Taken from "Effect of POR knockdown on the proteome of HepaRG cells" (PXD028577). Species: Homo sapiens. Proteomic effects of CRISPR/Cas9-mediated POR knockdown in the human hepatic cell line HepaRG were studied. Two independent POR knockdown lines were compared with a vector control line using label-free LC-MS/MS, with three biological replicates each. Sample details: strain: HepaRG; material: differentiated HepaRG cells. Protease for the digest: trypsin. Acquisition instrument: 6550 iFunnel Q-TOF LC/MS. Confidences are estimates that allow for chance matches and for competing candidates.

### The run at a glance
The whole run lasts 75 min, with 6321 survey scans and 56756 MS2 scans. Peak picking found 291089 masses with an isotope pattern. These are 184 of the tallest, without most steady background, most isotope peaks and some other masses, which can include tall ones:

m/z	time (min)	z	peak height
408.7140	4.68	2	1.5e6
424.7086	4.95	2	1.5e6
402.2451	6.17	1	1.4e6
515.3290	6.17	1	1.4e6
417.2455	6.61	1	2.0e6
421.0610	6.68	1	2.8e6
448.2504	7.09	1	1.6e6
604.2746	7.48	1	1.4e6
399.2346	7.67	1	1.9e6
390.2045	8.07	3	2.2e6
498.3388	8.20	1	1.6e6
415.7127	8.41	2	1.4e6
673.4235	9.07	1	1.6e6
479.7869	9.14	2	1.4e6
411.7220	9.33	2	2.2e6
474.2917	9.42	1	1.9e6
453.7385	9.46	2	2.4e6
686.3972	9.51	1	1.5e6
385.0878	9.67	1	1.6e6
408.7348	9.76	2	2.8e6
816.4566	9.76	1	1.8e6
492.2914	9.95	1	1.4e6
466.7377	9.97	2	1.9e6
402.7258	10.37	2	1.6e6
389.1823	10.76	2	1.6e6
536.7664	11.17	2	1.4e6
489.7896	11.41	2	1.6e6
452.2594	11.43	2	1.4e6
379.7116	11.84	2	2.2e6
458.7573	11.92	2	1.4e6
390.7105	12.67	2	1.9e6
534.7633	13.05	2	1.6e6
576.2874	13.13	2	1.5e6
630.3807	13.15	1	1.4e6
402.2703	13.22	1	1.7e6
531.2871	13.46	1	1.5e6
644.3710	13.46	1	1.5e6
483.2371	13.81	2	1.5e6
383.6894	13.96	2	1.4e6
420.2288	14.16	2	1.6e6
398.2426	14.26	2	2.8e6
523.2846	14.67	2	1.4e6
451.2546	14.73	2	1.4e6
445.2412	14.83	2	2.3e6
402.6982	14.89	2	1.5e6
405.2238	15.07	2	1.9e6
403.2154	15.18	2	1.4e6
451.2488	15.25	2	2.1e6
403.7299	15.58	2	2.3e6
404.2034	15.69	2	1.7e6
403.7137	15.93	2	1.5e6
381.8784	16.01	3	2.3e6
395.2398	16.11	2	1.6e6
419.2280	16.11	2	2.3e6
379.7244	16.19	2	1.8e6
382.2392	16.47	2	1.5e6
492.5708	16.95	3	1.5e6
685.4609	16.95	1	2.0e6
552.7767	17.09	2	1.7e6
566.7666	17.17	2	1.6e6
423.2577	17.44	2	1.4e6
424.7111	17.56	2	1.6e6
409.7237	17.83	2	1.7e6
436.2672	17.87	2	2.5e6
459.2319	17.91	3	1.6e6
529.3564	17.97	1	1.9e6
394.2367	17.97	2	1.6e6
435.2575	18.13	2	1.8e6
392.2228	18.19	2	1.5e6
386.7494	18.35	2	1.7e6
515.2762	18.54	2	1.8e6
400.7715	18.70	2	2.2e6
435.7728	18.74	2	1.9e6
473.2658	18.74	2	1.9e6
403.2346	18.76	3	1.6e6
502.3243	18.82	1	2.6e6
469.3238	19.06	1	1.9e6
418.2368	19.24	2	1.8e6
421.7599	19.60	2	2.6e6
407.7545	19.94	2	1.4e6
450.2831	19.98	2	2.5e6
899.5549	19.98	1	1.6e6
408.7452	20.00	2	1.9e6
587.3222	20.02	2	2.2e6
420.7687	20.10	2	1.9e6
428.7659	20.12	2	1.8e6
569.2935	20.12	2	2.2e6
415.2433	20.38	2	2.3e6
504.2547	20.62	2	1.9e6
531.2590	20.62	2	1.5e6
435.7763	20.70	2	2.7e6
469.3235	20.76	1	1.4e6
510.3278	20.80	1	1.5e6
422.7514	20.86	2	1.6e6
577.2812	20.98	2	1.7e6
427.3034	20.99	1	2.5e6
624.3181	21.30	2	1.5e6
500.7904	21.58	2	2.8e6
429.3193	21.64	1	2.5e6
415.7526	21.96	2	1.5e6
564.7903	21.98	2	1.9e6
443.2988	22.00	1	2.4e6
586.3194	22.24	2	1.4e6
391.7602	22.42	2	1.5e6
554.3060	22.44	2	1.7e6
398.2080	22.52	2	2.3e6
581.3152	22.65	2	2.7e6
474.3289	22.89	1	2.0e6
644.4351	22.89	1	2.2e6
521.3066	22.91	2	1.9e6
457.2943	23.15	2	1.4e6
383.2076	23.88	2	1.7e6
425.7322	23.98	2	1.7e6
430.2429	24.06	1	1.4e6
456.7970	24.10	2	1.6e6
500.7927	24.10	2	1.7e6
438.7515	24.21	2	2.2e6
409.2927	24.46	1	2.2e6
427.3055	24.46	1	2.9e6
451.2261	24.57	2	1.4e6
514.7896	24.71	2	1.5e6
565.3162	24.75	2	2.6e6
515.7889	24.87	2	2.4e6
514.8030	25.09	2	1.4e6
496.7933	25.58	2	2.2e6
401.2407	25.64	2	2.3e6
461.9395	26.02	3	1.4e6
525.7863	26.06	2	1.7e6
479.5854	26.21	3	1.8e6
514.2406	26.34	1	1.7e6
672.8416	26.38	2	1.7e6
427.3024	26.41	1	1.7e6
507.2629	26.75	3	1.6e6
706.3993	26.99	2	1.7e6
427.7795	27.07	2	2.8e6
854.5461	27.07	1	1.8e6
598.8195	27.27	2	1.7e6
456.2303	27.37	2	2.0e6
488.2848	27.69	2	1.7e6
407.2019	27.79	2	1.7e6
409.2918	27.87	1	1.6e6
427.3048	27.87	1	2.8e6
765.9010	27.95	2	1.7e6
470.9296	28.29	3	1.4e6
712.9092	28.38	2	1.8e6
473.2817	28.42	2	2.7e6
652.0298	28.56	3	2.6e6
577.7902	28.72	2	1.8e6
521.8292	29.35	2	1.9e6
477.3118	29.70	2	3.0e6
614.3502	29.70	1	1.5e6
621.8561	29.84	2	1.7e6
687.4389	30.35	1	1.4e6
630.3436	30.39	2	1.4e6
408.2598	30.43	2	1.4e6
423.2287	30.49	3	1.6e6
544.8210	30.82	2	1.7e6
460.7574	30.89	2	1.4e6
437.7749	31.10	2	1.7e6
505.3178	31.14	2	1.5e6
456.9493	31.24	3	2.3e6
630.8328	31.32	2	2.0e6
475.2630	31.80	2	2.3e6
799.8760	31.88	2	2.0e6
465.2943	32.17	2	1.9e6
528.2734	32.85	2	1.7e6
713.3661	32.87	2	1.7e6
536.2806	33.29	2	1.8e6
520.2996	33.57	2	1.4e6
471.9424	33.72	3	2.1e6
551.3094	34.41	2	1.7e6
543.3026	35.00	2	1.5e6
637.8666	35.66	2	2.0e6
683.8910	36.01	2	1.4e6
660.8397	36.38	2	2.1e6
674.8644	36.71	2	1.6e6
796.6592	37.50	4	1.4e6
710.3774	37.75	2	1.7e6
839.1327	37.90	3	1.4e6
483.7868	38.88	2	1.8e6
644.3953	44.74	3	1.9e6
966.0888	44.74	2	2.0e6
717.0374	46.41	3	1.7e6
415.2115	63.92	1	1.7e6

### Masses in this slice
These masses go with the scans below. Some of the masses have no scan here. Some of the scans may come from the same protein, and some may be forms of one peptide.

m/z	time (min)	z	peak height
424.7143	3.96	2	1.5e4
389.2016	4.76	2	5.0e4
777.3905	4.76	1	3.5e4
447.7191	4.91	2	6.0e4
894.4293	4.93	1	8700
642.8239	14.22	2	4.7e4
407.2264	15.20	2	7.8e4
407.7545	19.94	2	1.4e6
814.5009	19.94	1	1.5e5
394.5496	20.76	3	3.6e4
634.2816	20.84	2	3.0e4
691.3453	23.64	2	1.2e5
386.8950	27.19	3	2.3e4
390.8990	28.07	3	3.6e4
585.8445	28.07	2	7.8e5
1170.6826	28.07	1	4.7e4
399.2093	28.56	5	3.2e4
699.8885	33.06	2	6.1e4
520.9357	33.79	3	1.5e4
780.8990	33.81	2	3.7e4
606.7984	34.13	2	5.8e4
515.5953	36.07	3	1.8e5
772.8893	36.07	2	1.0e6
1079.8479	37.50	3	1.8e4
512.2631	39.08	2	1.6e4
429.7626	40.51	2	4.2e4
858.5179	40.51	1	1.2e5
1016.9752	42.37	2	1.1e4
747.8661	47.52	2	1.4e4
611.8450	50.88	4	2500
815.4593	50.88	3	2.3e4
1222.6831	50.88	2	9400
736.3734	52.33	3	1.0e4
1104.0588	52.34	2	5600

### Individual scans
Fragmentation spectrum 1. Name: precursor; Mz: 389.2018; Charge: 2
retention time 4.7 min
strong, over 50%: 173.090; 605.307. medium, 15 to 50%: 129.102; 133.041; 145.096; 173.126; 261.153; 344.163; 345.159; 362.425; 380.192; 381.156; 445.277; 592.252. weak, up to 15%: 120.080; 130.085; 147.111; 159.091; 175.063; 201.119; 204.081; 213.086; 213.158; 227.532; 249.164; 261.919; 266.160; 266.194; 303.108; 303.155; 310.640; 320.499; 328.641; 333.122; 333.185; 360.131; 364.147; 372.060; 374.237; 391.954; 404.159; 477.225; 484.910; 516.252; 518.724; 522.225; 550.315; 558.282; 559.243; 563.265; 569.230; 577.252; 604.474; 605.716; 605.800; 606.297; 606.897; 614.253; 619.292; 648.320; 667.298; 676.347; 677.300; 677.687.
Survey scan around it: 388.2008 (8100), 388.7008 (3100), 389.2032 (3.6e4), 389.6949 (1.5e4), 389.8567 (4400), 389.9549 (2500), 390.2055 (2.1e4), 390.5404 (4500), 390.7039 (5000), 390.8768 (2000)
Ions assigned:
- 129.102: y1-18
- 130.085: y1-17
- 133.041: Imm-C(cam)
- 145.096: a2
- 147.111: y1
- 173.090: b2
- 261.153: y2
- 303.155: y5^2
- 333.122: b3
- 345.159: internal-C[+57.0215]AI
- 374.237: y3
- 380.192: precursor-18^2
- 404.159: b4
- 445.277: y4
- 605.307: y5
- 614.253: b6-17
- 676.347: y6
Leading candidate: TAC[+57.0215]AINK
P(correct): 0.90

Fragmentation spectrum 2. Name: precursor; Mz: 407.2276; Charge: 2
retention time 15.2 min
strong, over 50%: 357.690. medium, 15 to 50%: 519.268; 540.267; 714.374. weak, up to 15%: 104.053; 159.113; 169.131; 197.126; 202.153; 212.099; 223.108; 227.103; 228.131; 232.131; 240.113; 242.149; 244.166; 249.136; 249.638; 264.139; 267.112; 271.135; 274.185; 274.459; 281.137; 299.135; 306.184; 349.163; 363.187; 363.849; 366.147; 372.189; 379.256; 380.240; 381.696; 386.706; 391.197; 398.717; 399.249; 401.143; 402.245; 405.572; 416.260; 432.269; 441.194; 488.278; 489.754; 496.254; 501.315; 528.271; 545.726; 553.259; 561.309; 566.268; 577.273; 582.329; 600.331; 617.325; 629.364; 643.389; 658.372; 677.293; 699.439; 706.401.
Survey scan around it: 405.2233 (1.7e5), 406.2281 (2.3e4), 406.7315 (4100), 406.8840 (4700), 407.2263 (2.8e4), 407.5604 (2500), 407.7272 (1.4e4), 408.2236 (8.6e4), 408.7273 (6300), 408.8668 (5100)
Ions assigned:
- 169.131: a2
- 197.126: b2
- 274.185: y2
- 357.690: y6^2
- 372.189: y3-17
- 398.717: precursor-17^2
- 441.194: internal-PEVD
- 488.278: y4
- 540.267: b5
- 617.325: y5
- 714.374: y6
Leading candidate: VPEVDVR
P(correct): 0.90

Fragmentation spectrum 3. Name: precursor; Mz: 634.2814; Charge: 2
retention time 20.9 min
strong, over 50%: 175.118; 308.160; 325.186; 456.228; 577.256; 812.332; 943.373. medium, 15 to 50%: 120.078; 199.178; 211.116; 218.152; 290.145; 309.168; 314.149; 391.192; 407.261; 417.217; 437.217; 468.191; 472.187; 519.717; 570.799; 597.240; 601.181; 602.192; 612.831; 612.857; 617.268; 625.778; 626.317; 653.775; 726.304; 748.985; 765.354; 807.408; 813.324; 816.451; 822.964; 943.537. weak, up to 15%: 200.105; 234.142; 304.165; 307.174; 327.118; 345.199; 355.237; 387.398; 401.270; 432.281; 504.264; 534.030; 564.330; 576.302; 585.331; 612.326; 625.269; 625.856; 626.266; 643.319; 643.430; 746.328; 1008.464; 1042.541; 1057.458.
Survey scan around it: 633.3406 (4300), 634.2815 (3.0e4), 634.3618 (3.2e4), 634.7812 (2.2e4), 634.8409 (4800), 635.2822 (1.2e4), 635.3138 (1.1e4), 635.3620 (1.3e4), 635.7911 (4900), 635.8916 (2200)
Ions assigned:
- 175.118: y1
- 290.145: y2
- 307.174: b3-18
- 308.160: b3-17
- 325.186: b3
- 437.217: y3
- 456.228: b4
- 472.187: y7^2
- 577.256: y9^2
- 597.240: y4
- 625.269: precursor-18^2
- 625.778: precursor-17^2
- 812.332: y6
- 813.324: b7-18
- 943.373: y7
Leading candidate: NPIMSQC[+57.0215]FDR
P(correct): 0.99

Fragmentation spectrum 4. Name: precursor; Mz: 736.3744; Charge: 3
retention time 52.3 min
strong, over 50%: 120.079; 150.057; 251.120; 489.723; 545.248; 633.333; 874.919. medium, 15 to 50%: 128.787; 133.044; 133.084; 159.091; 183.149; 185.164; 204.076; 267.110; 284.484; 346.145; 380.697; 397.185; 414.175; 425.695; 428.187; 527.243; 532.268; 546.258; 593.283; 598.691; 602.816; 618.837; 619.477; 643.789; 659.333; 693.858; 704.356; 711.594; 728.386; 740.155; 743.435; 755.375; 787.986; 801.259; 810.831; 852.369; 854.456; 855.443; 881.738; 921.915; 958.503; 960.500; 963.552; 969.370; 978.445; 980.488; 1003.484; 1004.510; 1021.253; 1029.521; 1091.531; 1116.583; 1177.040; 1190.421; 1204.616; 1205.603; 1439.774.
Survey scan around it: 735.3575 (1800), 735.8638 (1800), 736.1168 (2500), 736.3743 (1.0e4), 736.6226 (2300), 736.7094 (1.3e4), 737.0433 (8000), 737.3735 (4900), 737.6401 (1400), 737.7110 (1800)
Ions assigned:
- 120.079: Imm-F
- 150.057: y1
- 159.091: Imm-W
- 267.110: b2
- 346.145: b3-18
- 397.185: b7^2
- 425.695: b8^2
- 489.723: b9^2
- 545.248: internal-PWNF
- 546.258: b10^2
- 602.816: b11^2
- 633.333: b6
- 874.919: b15^2
- 978.445: b9
- 1003.484: y8
- 1029.521: b18^2
- 1091.531: b10
- 1116.583: y9
- 1204.616: b11
Leading candidate: HEPIGVC[+57.0215]GQIIPWNFPLVM
P(correct): 0.99

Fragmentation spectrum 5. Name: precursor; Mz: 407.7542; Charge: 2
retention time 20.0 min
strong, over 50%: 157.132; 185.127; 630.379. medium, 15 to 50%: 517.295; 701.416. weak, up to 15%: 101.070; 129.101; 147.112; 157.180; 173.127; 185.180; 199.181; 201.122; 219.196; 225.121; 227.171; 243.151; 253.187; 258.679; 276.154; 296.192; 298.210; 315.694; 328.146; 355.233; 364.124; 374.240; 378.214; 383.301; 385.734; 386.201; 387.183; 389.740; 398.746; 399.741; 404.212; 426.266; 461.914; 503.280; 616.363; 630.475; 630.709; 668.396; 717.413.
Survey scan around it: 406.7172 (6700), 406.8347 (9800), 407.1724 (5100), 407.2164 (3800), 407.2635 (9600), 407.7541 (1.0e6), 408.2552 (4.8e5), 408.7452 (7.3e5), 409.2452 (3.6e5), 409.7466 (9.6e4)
Ions assigned:
- 101.070: Imm-Q
- 129.101: y1-18
- 147.112: y1
- 157.132: a2
- 185.127: b2
- 276.154: y2
- 298.210: b3
- 315.694: y5^2
- 355.233: internal-LIQ
- 386.201: y3-18
- 387.183: y3-17
- 398.746: precursor-18^2
- 404.212: y3
- 426.266: internal-ALIQ
- 517.295: y4
- 630.379: y5
- 668.396: b6
- 701.416: y6
Leading candidate: LALIQEK
P(correct): 0.99

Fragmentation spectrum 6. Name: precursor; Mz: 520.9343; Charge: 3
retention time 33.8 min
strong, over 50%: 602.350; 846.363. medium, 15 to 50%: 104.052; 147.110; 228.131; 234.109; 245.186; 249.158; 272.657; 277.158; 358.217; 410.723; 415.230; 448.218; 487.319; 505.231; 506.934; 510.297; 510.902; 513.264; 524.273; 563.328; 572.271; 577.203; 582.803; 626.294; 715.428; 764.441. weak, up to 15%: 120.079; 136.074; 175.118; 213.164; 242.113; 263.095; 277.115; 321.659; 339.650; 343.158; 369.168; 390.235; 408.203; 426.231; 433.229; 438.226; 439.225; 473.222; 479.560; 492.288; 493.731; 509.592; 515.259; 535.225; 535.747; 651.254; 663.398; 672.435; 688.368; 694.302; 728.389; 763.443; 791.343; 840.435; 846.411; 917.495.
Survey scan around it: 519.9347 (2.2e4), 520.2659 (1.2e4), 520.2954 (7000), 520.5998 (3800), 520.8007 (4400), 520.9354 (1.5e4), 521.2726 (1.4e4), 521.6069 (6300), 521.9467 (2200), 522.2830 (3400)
Ions assigned:
- 104.052: Imm-M
- 147.110: y1
- 343.158: internal-DLN
- 358.217: y6^2
- 426.231: b4
- 487.319: y4
- 513.264: b5
- 515.259: precursor-17^3
- 602.350: y5
- 626.294: b6-18
- 715.428: y6
- 728.389: y13-18^2
- 846.363: b8
- 917.495: y8
Leading candidate: SPQISMSDIDLNLK
P(correct): 0.99

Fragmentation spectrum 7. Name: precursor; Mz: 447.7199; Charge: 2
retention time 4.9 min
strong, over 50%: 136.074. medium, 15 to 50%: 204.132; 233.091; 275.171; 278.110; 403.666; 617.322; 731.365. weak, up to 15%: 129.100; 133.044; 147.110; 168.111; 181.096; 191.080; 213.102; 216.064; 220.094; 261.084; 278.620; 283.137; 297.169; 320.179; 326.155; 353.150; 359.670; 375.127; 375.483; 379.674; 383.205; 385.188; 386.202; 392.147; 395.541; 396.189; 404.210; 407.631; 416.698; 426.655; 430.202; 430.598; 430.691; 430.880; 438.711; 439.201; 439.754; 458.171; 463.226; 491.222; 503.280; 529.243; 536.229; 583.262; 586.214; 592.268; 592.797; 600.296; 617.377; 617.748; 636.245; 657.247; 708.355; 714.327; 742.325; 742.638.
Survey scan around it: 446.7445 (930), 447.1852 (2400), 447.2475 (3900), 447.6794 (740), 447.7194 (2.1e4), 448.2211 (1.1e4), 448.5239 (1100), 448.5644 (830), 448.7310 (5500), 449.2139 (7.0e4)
Ions assigned:
- 129.100: y1-18
- 136.074: Imm-Y
- 147.110: y1
- 204.132: y2
- 261.084: b2-17
- 275.171: y3
- 278.110: b2
- 375.127: b3-17
- 386.202: y4-18
- 392.147: b3
- 404.210: y4
- 438.711: precursor-18^2
- 439.201: precursor-17^2
- 463.226: a4
- 491.222: b4
- 503.280: y5
- 600.296: y6-17
- 617.322: y6
- 714.327: y7-17
- 731.365: y7
Leading candidate: YNNVEAGK
P(correct): 0.99

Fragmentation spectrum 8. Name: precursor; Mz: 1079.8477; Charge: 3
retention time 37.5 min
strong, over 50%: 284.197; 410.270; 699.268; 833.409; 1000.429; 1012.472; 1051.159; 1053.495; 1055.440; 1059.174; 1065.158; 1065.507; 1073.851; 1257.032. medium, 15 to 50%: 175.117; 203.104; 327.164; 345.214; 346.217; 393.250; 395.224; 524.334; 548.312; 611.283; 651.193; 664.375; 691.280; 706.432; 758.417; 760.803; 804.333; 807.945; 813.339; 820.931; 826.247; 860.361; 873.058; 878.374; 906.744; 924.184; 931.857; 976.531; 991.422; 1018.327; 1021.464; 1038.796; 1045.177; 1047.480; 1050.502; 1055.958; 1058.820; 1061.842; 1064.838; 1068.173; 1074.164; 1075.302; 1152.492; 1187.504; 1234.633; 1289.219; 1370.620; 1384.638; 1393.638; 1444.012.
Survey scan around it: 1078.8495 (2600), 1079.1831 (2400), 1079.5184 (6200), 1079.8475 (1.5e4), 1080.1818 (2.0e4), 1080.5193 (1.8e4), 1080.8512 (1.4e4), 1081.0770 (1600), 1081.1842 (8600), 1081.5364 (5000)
Ions assigned:
- 175.117: y1
- 203.104: b2
- 345.214: y6-17^2
- 410.270: y7^2
- 706.432: y6
- 758.417: y13^2
- 804.333: b16-18^2
- 813.339: b16^2
- 1055.440: b20-18^2
- 1073.851: precursor-18^3
- 1074.164: precursor-17^3
Leading candidate: TTGIVM[+15.9949]DSGDGVTHTVPIYEGYALPHAILR + a calcium ion in place of two protons (+37.947 Da) (site open)
P(correct): 0.20
Could also be: PPTPPEKPQRDLGSEGGC[+57.0215]LRETSEEAEDR (confidence 0.10)

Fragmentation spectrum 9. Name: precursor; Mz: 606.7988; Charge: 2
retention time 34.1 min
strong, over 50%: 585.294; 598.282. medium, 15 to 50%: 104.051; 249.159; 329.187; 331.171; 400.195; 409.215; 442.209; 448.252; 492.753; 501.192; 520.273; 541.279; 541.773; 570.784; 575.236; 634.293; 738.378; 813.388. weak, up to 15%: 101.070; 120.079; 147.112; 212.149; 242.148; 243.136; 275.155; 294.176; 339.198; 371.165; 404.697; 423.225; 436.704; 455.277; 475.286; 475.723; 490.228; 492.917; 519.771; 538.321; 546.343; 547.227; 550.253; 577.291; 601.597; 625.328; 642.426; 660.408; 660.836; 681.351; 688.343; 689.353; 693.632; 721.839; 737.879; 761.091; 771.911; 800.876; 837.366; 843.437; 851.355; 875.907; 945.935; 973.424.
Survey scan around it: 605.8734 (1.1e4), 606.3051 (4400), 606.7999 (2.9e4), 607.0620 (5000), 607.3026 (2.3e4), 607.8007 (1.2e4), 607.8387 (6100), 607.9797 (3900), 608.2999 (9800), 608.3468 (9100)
Ions assigned:
- 104.051: Imm-M
- 120.079: Imm-F
- 147.112: y1
- 294.176: y2
- 400.195: b3
- 448.252: y4
- 519.771: y9^2
- 598.282: precursor-17^2
- 634.293: b5
- 688.343: internal-PKFSMP
- 813.388: y7
Leading candidate: [+43.0058]-MPKFSMPGFK
P(correct): 0.50
Could also be: MPK[+43.0058]FSMPGFK (confidence 0.15)

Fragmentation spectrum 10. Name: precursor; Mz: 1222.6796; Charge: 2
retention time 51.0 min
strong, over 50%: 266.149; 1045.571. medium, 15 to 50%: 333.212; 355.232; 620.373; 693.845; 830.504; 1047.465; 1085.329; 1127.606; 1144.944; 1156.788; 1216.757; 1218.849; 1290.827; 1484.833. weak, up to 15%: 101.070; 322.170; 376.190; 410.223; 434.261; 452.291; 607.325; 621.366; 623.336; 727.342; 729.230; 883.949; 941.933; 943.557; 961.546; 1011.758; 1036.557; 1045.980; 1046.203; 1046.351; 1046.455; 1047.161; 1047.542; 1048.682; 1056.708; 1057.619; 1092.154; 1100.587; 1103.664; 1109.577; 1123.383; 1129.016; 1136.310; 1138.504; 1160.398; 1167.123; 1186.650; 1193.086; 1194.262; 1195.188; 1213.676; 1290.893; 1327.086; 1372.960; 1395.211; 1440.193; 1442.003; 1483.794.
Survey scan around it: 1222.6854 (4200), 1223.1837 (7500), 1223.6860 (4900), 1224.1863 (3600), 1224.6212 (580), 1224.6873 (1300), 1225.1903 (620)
Ions assigned:
- 101.070: Imm-Q
- 266.149: internal-PPA
- 333.212: y3
- 355.232: b3
- 434.261: y4
- 452.291: b4
- 607.325: internal-PPAPIM
- 620.373: b6
- 727.342: internal-PLDTNW
- 830.504: b8
- 943.557: y8
- 961.546: b9
- 1036.557: y19-18^2
- 1045.571: y19^2
- 1057.619: y9
- 1100.587: y20-18^2
- 1213.676: precursor-18^2
- 1483.794: y13
Leading candidate: LLQPPAPIMPLDTNWPLLTVSK
P(correct): 0.90

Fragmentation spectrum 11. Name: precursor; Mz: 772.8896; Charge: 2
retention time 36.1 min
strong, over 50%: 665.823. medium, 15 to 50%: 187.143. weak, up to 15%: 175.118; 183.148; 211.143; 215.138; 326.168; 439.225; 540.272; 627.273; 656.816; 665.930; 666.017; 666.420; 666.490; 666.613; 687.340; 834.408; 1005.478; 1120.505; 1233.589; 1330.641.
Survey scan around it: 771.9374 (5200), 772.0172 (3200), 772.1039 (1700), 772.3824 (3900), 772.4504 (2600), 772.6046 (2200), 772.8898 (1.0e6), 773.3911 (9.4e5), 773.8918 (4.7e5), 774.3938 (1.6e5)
Ions assigned:
- 175.118: y1
- 183.148: internal-IP-28
- 187.143: a2
- 211.143: internal-IP
- 215.138: b2
- 326.168: internal-PID
- 439.225: y3
- 540.272: y4
- 656.816: y11-18^2
- 665.823: y11^2
- 687.340: y5
- 834.408: y6
- 1005.478: y8
- 1120.505: y9
- 1233.589: y10
- 1330.641: y11
Leading candidate: TIPIDGNFFTYTR
P(correct): 0.99

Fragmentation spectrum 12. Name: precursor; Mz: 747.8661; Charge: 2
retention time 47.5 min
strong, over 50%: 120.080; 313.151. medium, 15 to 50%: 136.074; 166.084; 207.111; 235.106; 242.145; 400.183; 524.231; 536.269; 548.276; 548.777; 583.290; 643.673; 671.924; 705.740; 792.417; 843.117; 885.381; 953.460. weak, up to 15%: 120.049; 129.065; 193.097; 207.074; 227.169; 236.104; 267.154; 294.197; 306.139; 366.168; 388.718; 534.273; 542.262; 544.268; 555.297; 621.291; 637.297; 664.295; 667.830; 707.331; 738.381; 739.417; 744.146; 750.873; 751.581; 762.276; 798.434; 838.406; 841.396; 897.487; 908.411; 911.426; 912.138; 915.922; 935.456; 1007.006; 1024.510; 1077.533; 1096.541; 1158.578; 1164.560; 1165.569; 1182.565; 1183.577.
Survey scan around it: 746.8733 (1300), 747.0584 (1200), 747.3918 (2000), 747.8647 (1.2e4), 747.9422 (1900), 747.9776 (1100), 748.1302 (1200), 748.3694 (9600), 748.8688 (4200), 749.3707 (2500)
Ions assigned:
- 120.080: Imm-F
- 136.074: Imm-Y
- 166.084: y1
- 242.145: b3
- 313.151: y2
- 400.183: y3
- 542.262: y5
- 621.291: b6-18
- 838.406: y9-18
- 935.456: b10-18
- 953.460: b10
- 1024.510: b11
- 1077.533: b12-18
- 1164.560: b13-18
- 1165.569: b13-18 13C
- 1182.565: b13
- 1183.577: b13 13C
Leading candidate: IGAFSYGSGLAASFF
P(correct): 0.90

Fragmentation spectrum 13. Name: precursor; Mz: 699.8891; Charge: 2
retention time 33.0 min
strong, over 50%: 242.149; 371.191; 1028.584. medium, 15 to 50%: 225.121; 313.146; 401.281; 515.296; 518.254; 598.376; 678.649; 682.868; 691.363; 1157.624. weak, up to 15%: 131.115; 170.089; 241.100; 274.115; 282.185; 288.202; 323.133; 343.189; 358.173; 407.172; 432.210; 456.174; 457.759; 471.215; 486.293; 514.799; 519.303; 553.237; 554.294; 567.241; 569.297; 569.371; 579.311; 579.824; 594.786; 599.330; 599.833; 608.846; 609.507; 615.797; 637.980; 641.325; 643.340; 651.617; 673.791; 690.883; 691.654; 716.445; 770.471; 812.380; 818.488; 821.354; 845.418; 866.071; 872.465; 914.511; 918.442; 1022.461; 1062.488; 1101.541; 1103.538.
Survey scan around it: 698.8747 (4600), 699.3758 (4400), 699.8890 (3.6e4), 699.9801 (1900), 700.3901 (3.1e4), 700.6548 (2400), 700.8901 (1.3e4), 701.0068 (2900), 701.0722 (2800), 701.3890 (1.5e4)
Ions assigned:
- 225.121: b2-17
- 242.149: b2
- 288.202: y2
- 343.189: a3
- 371.191: b3
- 401.281: y3
- 457.759: y8-17^2
- 514.799: y9^2
- 569.371: y5
- 579.311: y10^2
- 643.340: y11^2
- 690.883: precursor-18^2
- 691.363: precursor-17^2
- 716.445: y6
- 812.380: b7-18
- 914.511: y8-17
- 1028.584: y9
- 1157.624: y10
Leading candidate: IQEPNTFPAILR
P(correct): 0.99

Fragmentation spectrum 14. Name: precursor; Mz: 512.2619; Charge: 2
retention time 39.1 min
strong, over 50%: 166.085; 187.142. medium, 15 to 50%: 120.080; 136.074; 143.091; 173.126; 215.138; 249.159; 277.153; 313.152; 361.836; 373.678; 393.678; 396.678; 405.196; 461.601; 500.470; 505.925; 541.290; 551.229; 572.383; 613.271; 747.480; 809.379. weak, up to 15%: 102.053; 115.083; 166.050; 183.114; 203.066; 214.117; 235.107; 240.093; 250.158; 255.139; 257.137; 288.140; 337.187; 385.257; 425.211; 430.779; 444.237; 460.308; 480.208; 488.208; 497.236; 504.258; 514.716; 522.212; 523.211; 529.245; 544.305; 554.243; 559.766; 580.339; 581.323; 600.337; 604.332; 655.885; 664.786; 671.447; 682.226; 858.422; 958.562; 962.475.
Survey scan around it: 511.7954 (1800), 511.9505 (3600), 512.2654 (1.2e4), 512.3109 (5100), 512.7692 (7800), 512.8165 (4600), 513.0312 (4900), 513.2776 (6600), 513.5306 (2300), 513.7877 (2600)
Ions assigned:
- 120.080: Imm-F
- 166.085: y1
- 187.142: a2
- 215.138: b2
- 313.152: y2
- 809.379: y7
- 858.422: b8
Leading candidate: TIPIDGNFF
P(correct): 0.35

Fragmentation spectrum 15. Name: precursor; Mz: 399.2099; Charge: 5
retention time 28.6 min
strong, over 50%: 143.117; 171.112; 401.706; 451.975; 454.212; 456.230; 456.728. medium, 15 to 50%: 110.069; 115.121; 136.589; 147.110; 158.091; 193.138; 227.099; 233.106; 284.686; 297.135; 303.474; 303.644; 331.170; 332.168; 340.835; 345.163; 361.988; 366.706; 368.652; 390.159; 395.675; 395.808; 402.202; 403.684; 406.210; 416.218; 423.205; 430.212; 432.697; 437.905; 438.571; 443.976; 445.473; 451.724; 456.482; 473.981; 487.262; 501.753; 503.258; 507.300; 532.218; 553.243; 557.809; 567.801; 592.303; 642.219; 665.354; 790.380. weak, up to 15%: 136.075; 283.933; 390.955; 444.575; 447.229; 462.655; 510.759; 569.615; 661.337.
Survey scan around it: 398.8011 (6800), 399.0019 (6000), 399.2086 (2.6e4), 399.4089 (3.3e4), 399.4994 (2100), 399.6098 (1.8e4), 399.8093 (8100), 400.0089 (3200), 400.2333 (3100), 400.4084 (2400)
Ions assigned: nothing assigned
Leading candidate: not identified

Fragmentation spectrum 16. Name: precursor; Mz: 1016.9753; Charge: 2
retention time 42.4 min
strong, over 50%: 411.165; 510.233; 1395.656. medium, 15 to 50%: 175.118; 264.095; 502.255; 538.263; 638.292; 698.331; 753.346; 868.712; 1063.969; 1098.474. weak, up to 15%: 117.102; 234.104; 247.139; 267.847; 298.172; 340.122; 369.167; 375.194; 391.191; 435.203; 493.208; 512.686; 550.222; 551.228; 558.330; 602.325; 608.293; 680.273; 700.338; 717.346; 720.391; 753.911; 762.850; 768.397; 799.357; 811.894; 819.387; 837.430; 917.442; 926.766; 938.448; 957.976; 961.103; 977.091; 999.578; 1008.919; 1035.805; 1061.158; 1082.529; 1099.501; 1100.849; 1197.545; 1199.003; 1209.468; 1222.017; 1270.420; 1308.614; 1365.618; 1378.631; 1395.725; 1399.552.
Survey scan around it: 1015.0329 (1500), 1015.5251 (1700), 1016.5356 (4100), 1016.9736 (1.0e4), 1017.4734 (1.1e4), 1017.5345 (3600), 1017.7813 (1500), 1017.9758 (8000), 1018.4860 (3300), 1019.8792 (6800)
Ions assigned:
- 175.118: y1
- 264.095: b2
- 411.165: b3
- 435.203: y3
- 510.233: b4
- 538.263: internal-YFVQ
- 550.222: y4
- 638.292: b5
- 698.331: y12^2
- 753.346: y13-18^2
- 811.894: y14^2
- 917.442: b8-18
- 1082.529: b9
- 1098.474: y9
- 1197.545: y10
- 1378.631: y12-17
- 1395.656: y12
Leading candidate: [+43.0058]-GYFVQPTVFSNVTDEMR
P(correct): 0.85

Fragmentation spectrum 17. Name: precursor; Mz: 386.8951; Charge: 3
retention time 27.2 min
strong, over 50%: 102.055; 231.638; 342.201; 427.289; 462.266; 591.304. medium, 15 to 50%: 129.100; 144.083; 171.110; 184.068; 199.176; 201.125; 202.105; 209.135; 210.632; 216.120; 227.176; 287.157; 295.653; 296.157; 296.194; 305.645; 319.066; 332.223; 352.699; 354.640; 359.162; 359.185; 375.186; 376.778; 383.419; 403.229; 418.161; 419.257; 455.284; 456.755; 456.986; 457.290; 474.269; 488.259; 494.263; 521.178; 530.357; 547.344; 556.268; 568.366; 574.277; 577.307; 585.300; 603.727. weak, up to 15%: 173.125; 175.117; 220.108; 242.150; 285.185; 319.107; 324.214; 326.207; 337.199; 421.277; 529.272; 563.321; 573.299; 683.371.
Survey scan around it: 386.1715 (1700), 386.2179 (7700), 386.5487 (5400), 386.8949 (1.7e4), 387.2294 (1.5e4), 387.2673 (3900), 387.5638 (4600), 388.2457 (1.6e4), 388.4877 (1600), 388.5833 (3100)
Ions assigned:
- 102.055: Imm-E
- 227.176: b2
- 231.638: y4^2
- 296.157: y5^2
- 342.201: b3
- 352.699: y6^2
- 427.289: a4
- 455.284: b4
- 462.266: y4
- 568.366: b5
- 573.299: y5-18
- 574.277: y5-17
- 591.304: y5
Leading candidate: ILDLIESGKK[+43.0058]
P(correct): 0.85
Could also be: ILDLIESGK[+43.0058]K (confidence 0.05)

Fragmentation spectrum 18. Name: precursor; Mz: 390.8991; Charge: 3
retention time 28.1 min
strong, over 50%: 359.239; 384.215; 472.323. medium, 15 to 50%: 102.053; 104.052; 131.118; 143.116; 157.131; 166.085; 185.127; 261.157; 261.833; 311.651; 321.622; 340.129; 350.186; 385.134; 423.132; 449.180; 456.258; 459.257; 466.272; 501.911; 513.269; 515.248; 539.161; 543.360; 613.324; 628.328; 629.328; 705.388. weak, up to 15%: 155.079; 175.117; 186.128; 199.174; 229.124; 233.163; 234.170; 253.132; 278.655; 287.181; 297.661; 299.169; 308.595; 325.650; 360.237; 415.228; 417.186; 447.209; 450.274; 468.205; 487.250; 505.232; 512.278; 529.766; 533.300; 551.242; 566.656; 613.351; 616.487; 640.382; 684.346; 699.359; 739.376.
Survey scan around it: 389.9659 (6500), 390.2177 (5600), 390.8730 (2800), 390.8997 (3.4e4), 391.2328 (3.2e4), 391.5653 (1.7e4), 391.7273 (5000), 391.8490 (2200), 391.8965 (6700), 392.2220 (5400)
Ions assigned:
- 157.131: a2
- 175.117: y1
- 185.127: b2
- 299.169: internal-NAL
- 359.239: y3
- 472.323: y4
- 543.360: y5
- 628.328: b6
- 640.382: y6-17
- 699.359: b7
Leading candidate: IALTDNALIAR
P(correct): 0.99

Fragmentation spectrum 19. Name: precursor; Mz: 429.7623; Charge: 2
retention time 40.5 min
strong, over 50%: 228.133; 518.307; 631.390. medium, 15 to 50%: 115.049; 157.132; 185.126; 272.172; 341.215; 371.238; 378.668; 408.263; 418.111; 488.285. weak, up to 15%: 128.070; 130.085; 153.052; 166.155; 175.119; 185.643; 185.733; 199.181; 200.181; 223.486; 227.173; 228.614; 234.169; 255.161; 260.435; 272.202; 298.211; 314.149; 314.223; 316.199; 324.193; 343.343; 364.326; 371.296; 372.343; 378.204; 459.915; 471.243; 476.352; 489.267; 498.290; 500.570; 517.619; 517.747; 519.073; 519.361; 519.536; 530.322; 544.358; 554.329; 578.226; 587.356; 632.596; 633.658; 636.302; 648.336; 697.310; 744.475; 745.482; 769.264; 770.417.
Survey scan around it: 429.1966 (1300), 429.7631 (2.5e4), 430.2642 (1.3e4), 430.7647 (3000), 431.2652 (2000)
Ions assigned:
- 175.119: y1
- 228.133: b2
- 316.199: y5^2
- 324.193: b3-17
- 341.215: b3
- 518.307: y4
- 631.390: y5
- 744.475: y6
Leading candidate: NLLTKNR
P(correct): 0.90

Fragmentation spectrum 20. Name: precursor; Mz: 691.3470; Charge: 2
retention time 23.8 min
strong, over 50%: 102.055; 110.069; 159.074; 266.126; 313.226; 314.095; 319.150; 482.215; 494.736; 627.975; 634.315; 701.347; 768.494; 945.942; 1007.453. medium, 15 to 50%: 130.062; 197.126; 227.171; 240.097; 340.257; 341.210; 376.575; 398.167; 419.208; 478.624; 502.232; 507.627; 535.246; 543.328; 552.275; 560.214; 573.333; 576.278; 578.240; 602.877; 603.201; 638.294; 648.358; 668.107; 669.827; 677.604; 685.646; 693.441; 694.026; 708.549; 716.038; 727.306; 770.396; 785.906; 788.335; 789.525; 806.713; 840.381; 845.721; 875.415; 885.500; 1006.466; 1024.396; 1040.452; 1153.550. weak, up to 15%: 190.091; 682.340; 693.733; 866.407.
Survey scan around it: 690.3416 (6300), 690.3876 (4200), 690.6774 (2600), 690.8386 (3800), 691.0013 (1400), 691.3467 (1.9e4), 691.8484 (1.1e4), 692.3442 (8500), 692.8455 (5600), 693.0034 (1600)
Ions assigned: nothing assigned
Leading candidate: unknown

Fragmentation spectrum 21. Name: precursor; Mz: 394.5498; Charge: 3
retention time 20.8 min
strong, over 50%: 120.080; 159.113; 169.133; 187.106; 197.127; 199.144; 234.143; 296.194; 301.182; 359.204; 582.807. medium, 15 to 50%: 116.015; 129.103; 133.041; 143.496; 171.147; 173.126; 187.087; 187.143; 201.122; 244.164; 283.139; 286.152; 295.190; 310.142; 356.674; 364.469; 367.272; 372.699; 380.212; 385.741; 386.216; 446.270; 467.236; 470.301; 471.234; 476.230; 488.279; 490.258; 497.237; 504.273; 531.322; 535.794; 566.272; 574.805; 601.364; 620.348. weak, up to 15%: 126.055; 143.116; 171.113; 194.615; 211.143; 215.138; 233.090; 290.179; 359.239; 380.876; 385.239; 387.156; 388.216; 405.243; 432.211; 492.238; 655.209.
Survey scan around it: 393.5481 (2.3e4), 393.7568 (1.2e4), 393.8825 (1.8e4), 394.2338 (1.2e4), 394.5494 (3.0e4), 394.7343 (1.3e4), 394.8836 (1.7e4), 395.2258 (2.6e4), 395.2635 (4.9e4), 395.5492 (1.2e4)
Ions assigned:
- 120.080: Imm-F
- 283.139: y5^2
- 356.674: y6^2
- 470.301: b4
- 504.273: b9^2
Leading candidate: EKLVFGM[+15.9949]VSR
P(correct): 0.45
Could also be: SSGKGPGNPRPK (confidence 0.05)

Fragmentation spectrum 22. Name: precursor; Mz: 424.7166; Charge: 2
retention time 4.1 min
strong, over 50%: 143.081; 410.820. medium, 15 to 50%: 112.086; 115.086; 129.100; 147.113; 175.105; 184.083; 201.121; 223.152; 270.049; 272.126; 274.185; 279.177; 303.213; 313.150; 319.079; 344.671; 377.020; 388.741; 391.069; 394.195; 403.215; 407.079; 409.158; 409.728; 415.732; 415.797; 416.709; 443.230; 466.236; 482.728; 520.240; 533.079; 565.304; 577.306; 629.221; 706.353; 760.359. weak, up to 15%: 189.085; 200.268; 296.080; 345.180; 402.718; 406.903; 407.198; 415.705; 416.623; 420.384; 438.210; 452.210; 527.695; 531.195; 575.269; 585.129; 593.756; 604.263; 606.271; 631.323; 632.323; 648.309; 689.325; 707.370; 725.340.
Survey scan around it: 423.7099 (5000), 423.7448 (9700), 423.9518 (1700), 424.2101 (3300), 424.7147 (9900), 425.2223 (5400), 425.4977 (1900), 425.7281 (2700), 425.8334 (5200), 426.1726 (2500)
Ions assigned:
- 115.086: a2
- 143.081: b2
- 147.113: y1
- 272.126: b3
- 344.671: y5-18^2
- 415.705: precursor-18^2
- 443.230: b4
- 577.306: y4
- 689.325: y5-17
- 706.353: y5
- 760.359: y6-17
Leading candidate: AAEK[+43.0058]QMK
P(correct): 0.85

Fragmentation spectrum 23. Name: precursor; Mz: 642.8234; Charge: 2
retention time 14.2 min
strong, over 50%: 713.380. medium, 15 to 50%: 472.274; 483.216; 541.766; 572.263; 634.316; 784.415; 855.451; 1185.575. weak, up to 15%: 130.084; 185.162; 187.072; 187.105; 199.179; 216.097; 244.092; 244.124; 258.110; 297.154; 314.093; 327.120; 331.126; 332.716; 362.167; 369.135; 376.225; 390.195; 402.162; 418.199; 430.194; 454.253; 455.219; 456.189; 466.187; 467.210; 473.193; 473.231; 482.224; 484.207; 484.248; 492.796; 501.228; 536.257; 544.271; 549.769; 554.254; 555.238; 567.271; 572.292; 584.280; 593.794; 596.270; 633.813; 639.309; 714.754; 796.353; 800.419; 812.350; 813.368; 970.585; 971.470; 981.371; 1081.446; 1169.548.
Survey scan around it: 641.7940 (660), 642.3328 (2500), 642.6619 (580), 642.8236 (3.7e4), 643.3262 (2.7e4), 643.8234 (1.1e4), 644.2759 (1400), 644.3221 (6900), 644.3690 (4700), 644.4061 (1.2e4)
Ions assigned:
- 130.084: y1-17
- 187.072: internal-DA
- 187.105: b2
- 216.097: internal-SQ
- 244.092: internal-QD
- 244.124: y2-18
- 297.154: b3-18
- 402.162: internal-SQDA
- 430.194: b4
- 472.274: y4
- 473.231: a5
- 483.216: b5-18
- 484.207: b5-17
- 501.228: b5
- 544.271: a6
- 549.769: y11^2
- 554.254: b6-18
- 555.238: b6-17
- 567.271: internal-PGSPLD
- 572.263: b6
- 584.280: y12-18^2
- 633.813: precursor-18^2
- 634.316: precursor-17^2
- 713.380: y7
- 784.415: y8
- 796.353: b9-17
- 813.368: b9
- 855.451: y9
- 1185.575: y12
Leading candidate: VSQDAAPGSPLDK
P(correct): 0.99

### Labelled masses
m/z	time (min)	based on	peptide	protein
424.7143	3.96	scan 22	AAEK[+43.0058]QMK	CALR
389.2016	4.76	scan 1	TAC[+57.0215]AINK	FAM98B (or a close relative)
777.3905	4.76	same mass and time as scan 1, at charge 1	TAC[+57.0215]AINK	FAM98B (or a close relative)
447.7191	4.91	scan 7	YNNVEAGK	HMGCS2
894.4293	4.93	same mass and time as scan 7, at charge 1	YNNVEAGK	HMGCS2
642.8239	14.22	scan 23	VSQDAAPGSPLDK	HMGCS2
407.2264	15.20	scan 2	VPEVDVR	AHNAK
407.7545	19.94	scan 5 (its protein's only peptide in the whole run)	LALIQEK	GSTA2 (rests on one peptide)
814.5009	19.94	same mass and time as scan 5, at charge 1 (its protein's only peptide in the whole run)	LALIQEK	GSTA2 (rests on one peptide)
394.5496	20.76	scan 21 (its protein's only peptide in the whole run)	EKLVFGM[+15.9949]VSR (only a guess)	SHROOM4, if the peptide is right (rests on one peptide)
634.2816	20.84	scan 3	NPIMSQC[+57.0215]FDR	MYO1C
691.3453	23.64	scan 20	not assigned	-
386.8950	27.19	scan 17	ILDLIESGKK[+43.0058] (site uncertain)	ALDH1A1
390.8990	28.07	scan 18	IALTDNALIAR	RPL7
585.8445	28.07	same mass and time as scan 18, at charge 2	IALTDNALIAR	RPL7
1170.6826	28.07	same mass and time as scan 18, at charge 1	IALTDNALIAR	RPL7
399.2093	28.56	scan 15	not assigned	-
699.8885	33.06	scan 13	IQEPNTFPAILR	GNS
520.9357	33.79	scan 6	SPQISMSDIDLNLK	AHNAK
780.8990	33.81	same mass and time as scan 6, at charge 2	SPQISMSDIDLNLK	AHNAK
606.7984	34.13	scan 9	[+43.0058]-MPKFSMPGFK (only a guess)	AHNAK, if the peptide is right
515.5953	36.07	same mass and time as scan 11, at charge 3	TIPIDGNFFTYTR	ALDH1A1
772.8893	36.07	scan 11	TIPIDGNFFTYTR	ALDH1A1
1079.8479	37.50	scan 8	TTGIVM[+15.9949]DSGDGVTHTVPIYEGYALPHAILR, carrying a calcium ion in place of two protons (+37.947 Da) at an undetermined site (only a guess)	ACTG1 (or a close relative), if the peptide is right
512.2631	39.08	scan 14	TIPIDGNFF (only a guess)	ALDH1A1, if the peptide is right
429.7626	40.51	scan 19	NLLTKNR	XPO7
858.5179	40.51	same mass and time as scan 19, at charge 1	NLLTKNR	XPO7
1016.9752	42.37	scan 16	[+43.0058]-GYFVQPTVFSNVTDEMR	ALDH1A1
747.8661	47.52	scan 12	IGAFSYGSGLAASFF	HMGCS2
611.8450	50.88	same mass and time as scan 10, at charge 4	LLQPPAPIMPLDTNWPLLTVSK	COPA
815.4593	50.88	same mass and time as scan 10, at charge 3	LLQPPAPIMPLDTNWPLLTVSK	COPA
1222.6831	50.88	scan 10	LLQPPAPIMPLDTNWPLLTVSK	COPA
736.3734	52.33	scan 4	HEPIGVC[+57.0215]GQIIPWNFPLVM	ALDH1A1
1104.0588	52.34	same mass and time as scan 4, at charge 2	HEPIGVC[+57.0215]GQIIPWNFPLVM	ALDH1A1

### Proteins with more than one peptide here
- Scans 2 and 6: 2 peptides of Neuroblast differentiation-associated protein AHNAK (AHNAK, Q09666). These scans cover residues 600-606 and 4516-4529 of its 5890 residues. Scan 9 may belong here too.
- Scans 4, 11, 16 and 17: 4 peptides of Aldehyde dehydrogenase 1A1 (ALDH1A1, P00352). These scans cover residues 144-175, 354-363 and 379-395 of its 501 residues. Scan 14 may belong here too.
- Scans 7, 12 and 23: 3 peptides of Hydroxymethylglutaryl-CoA synthase, mitochondrial (HMGCS2, P54868). These scans cover residues 76-83, 407-421 and 425-437 of its 508 residues.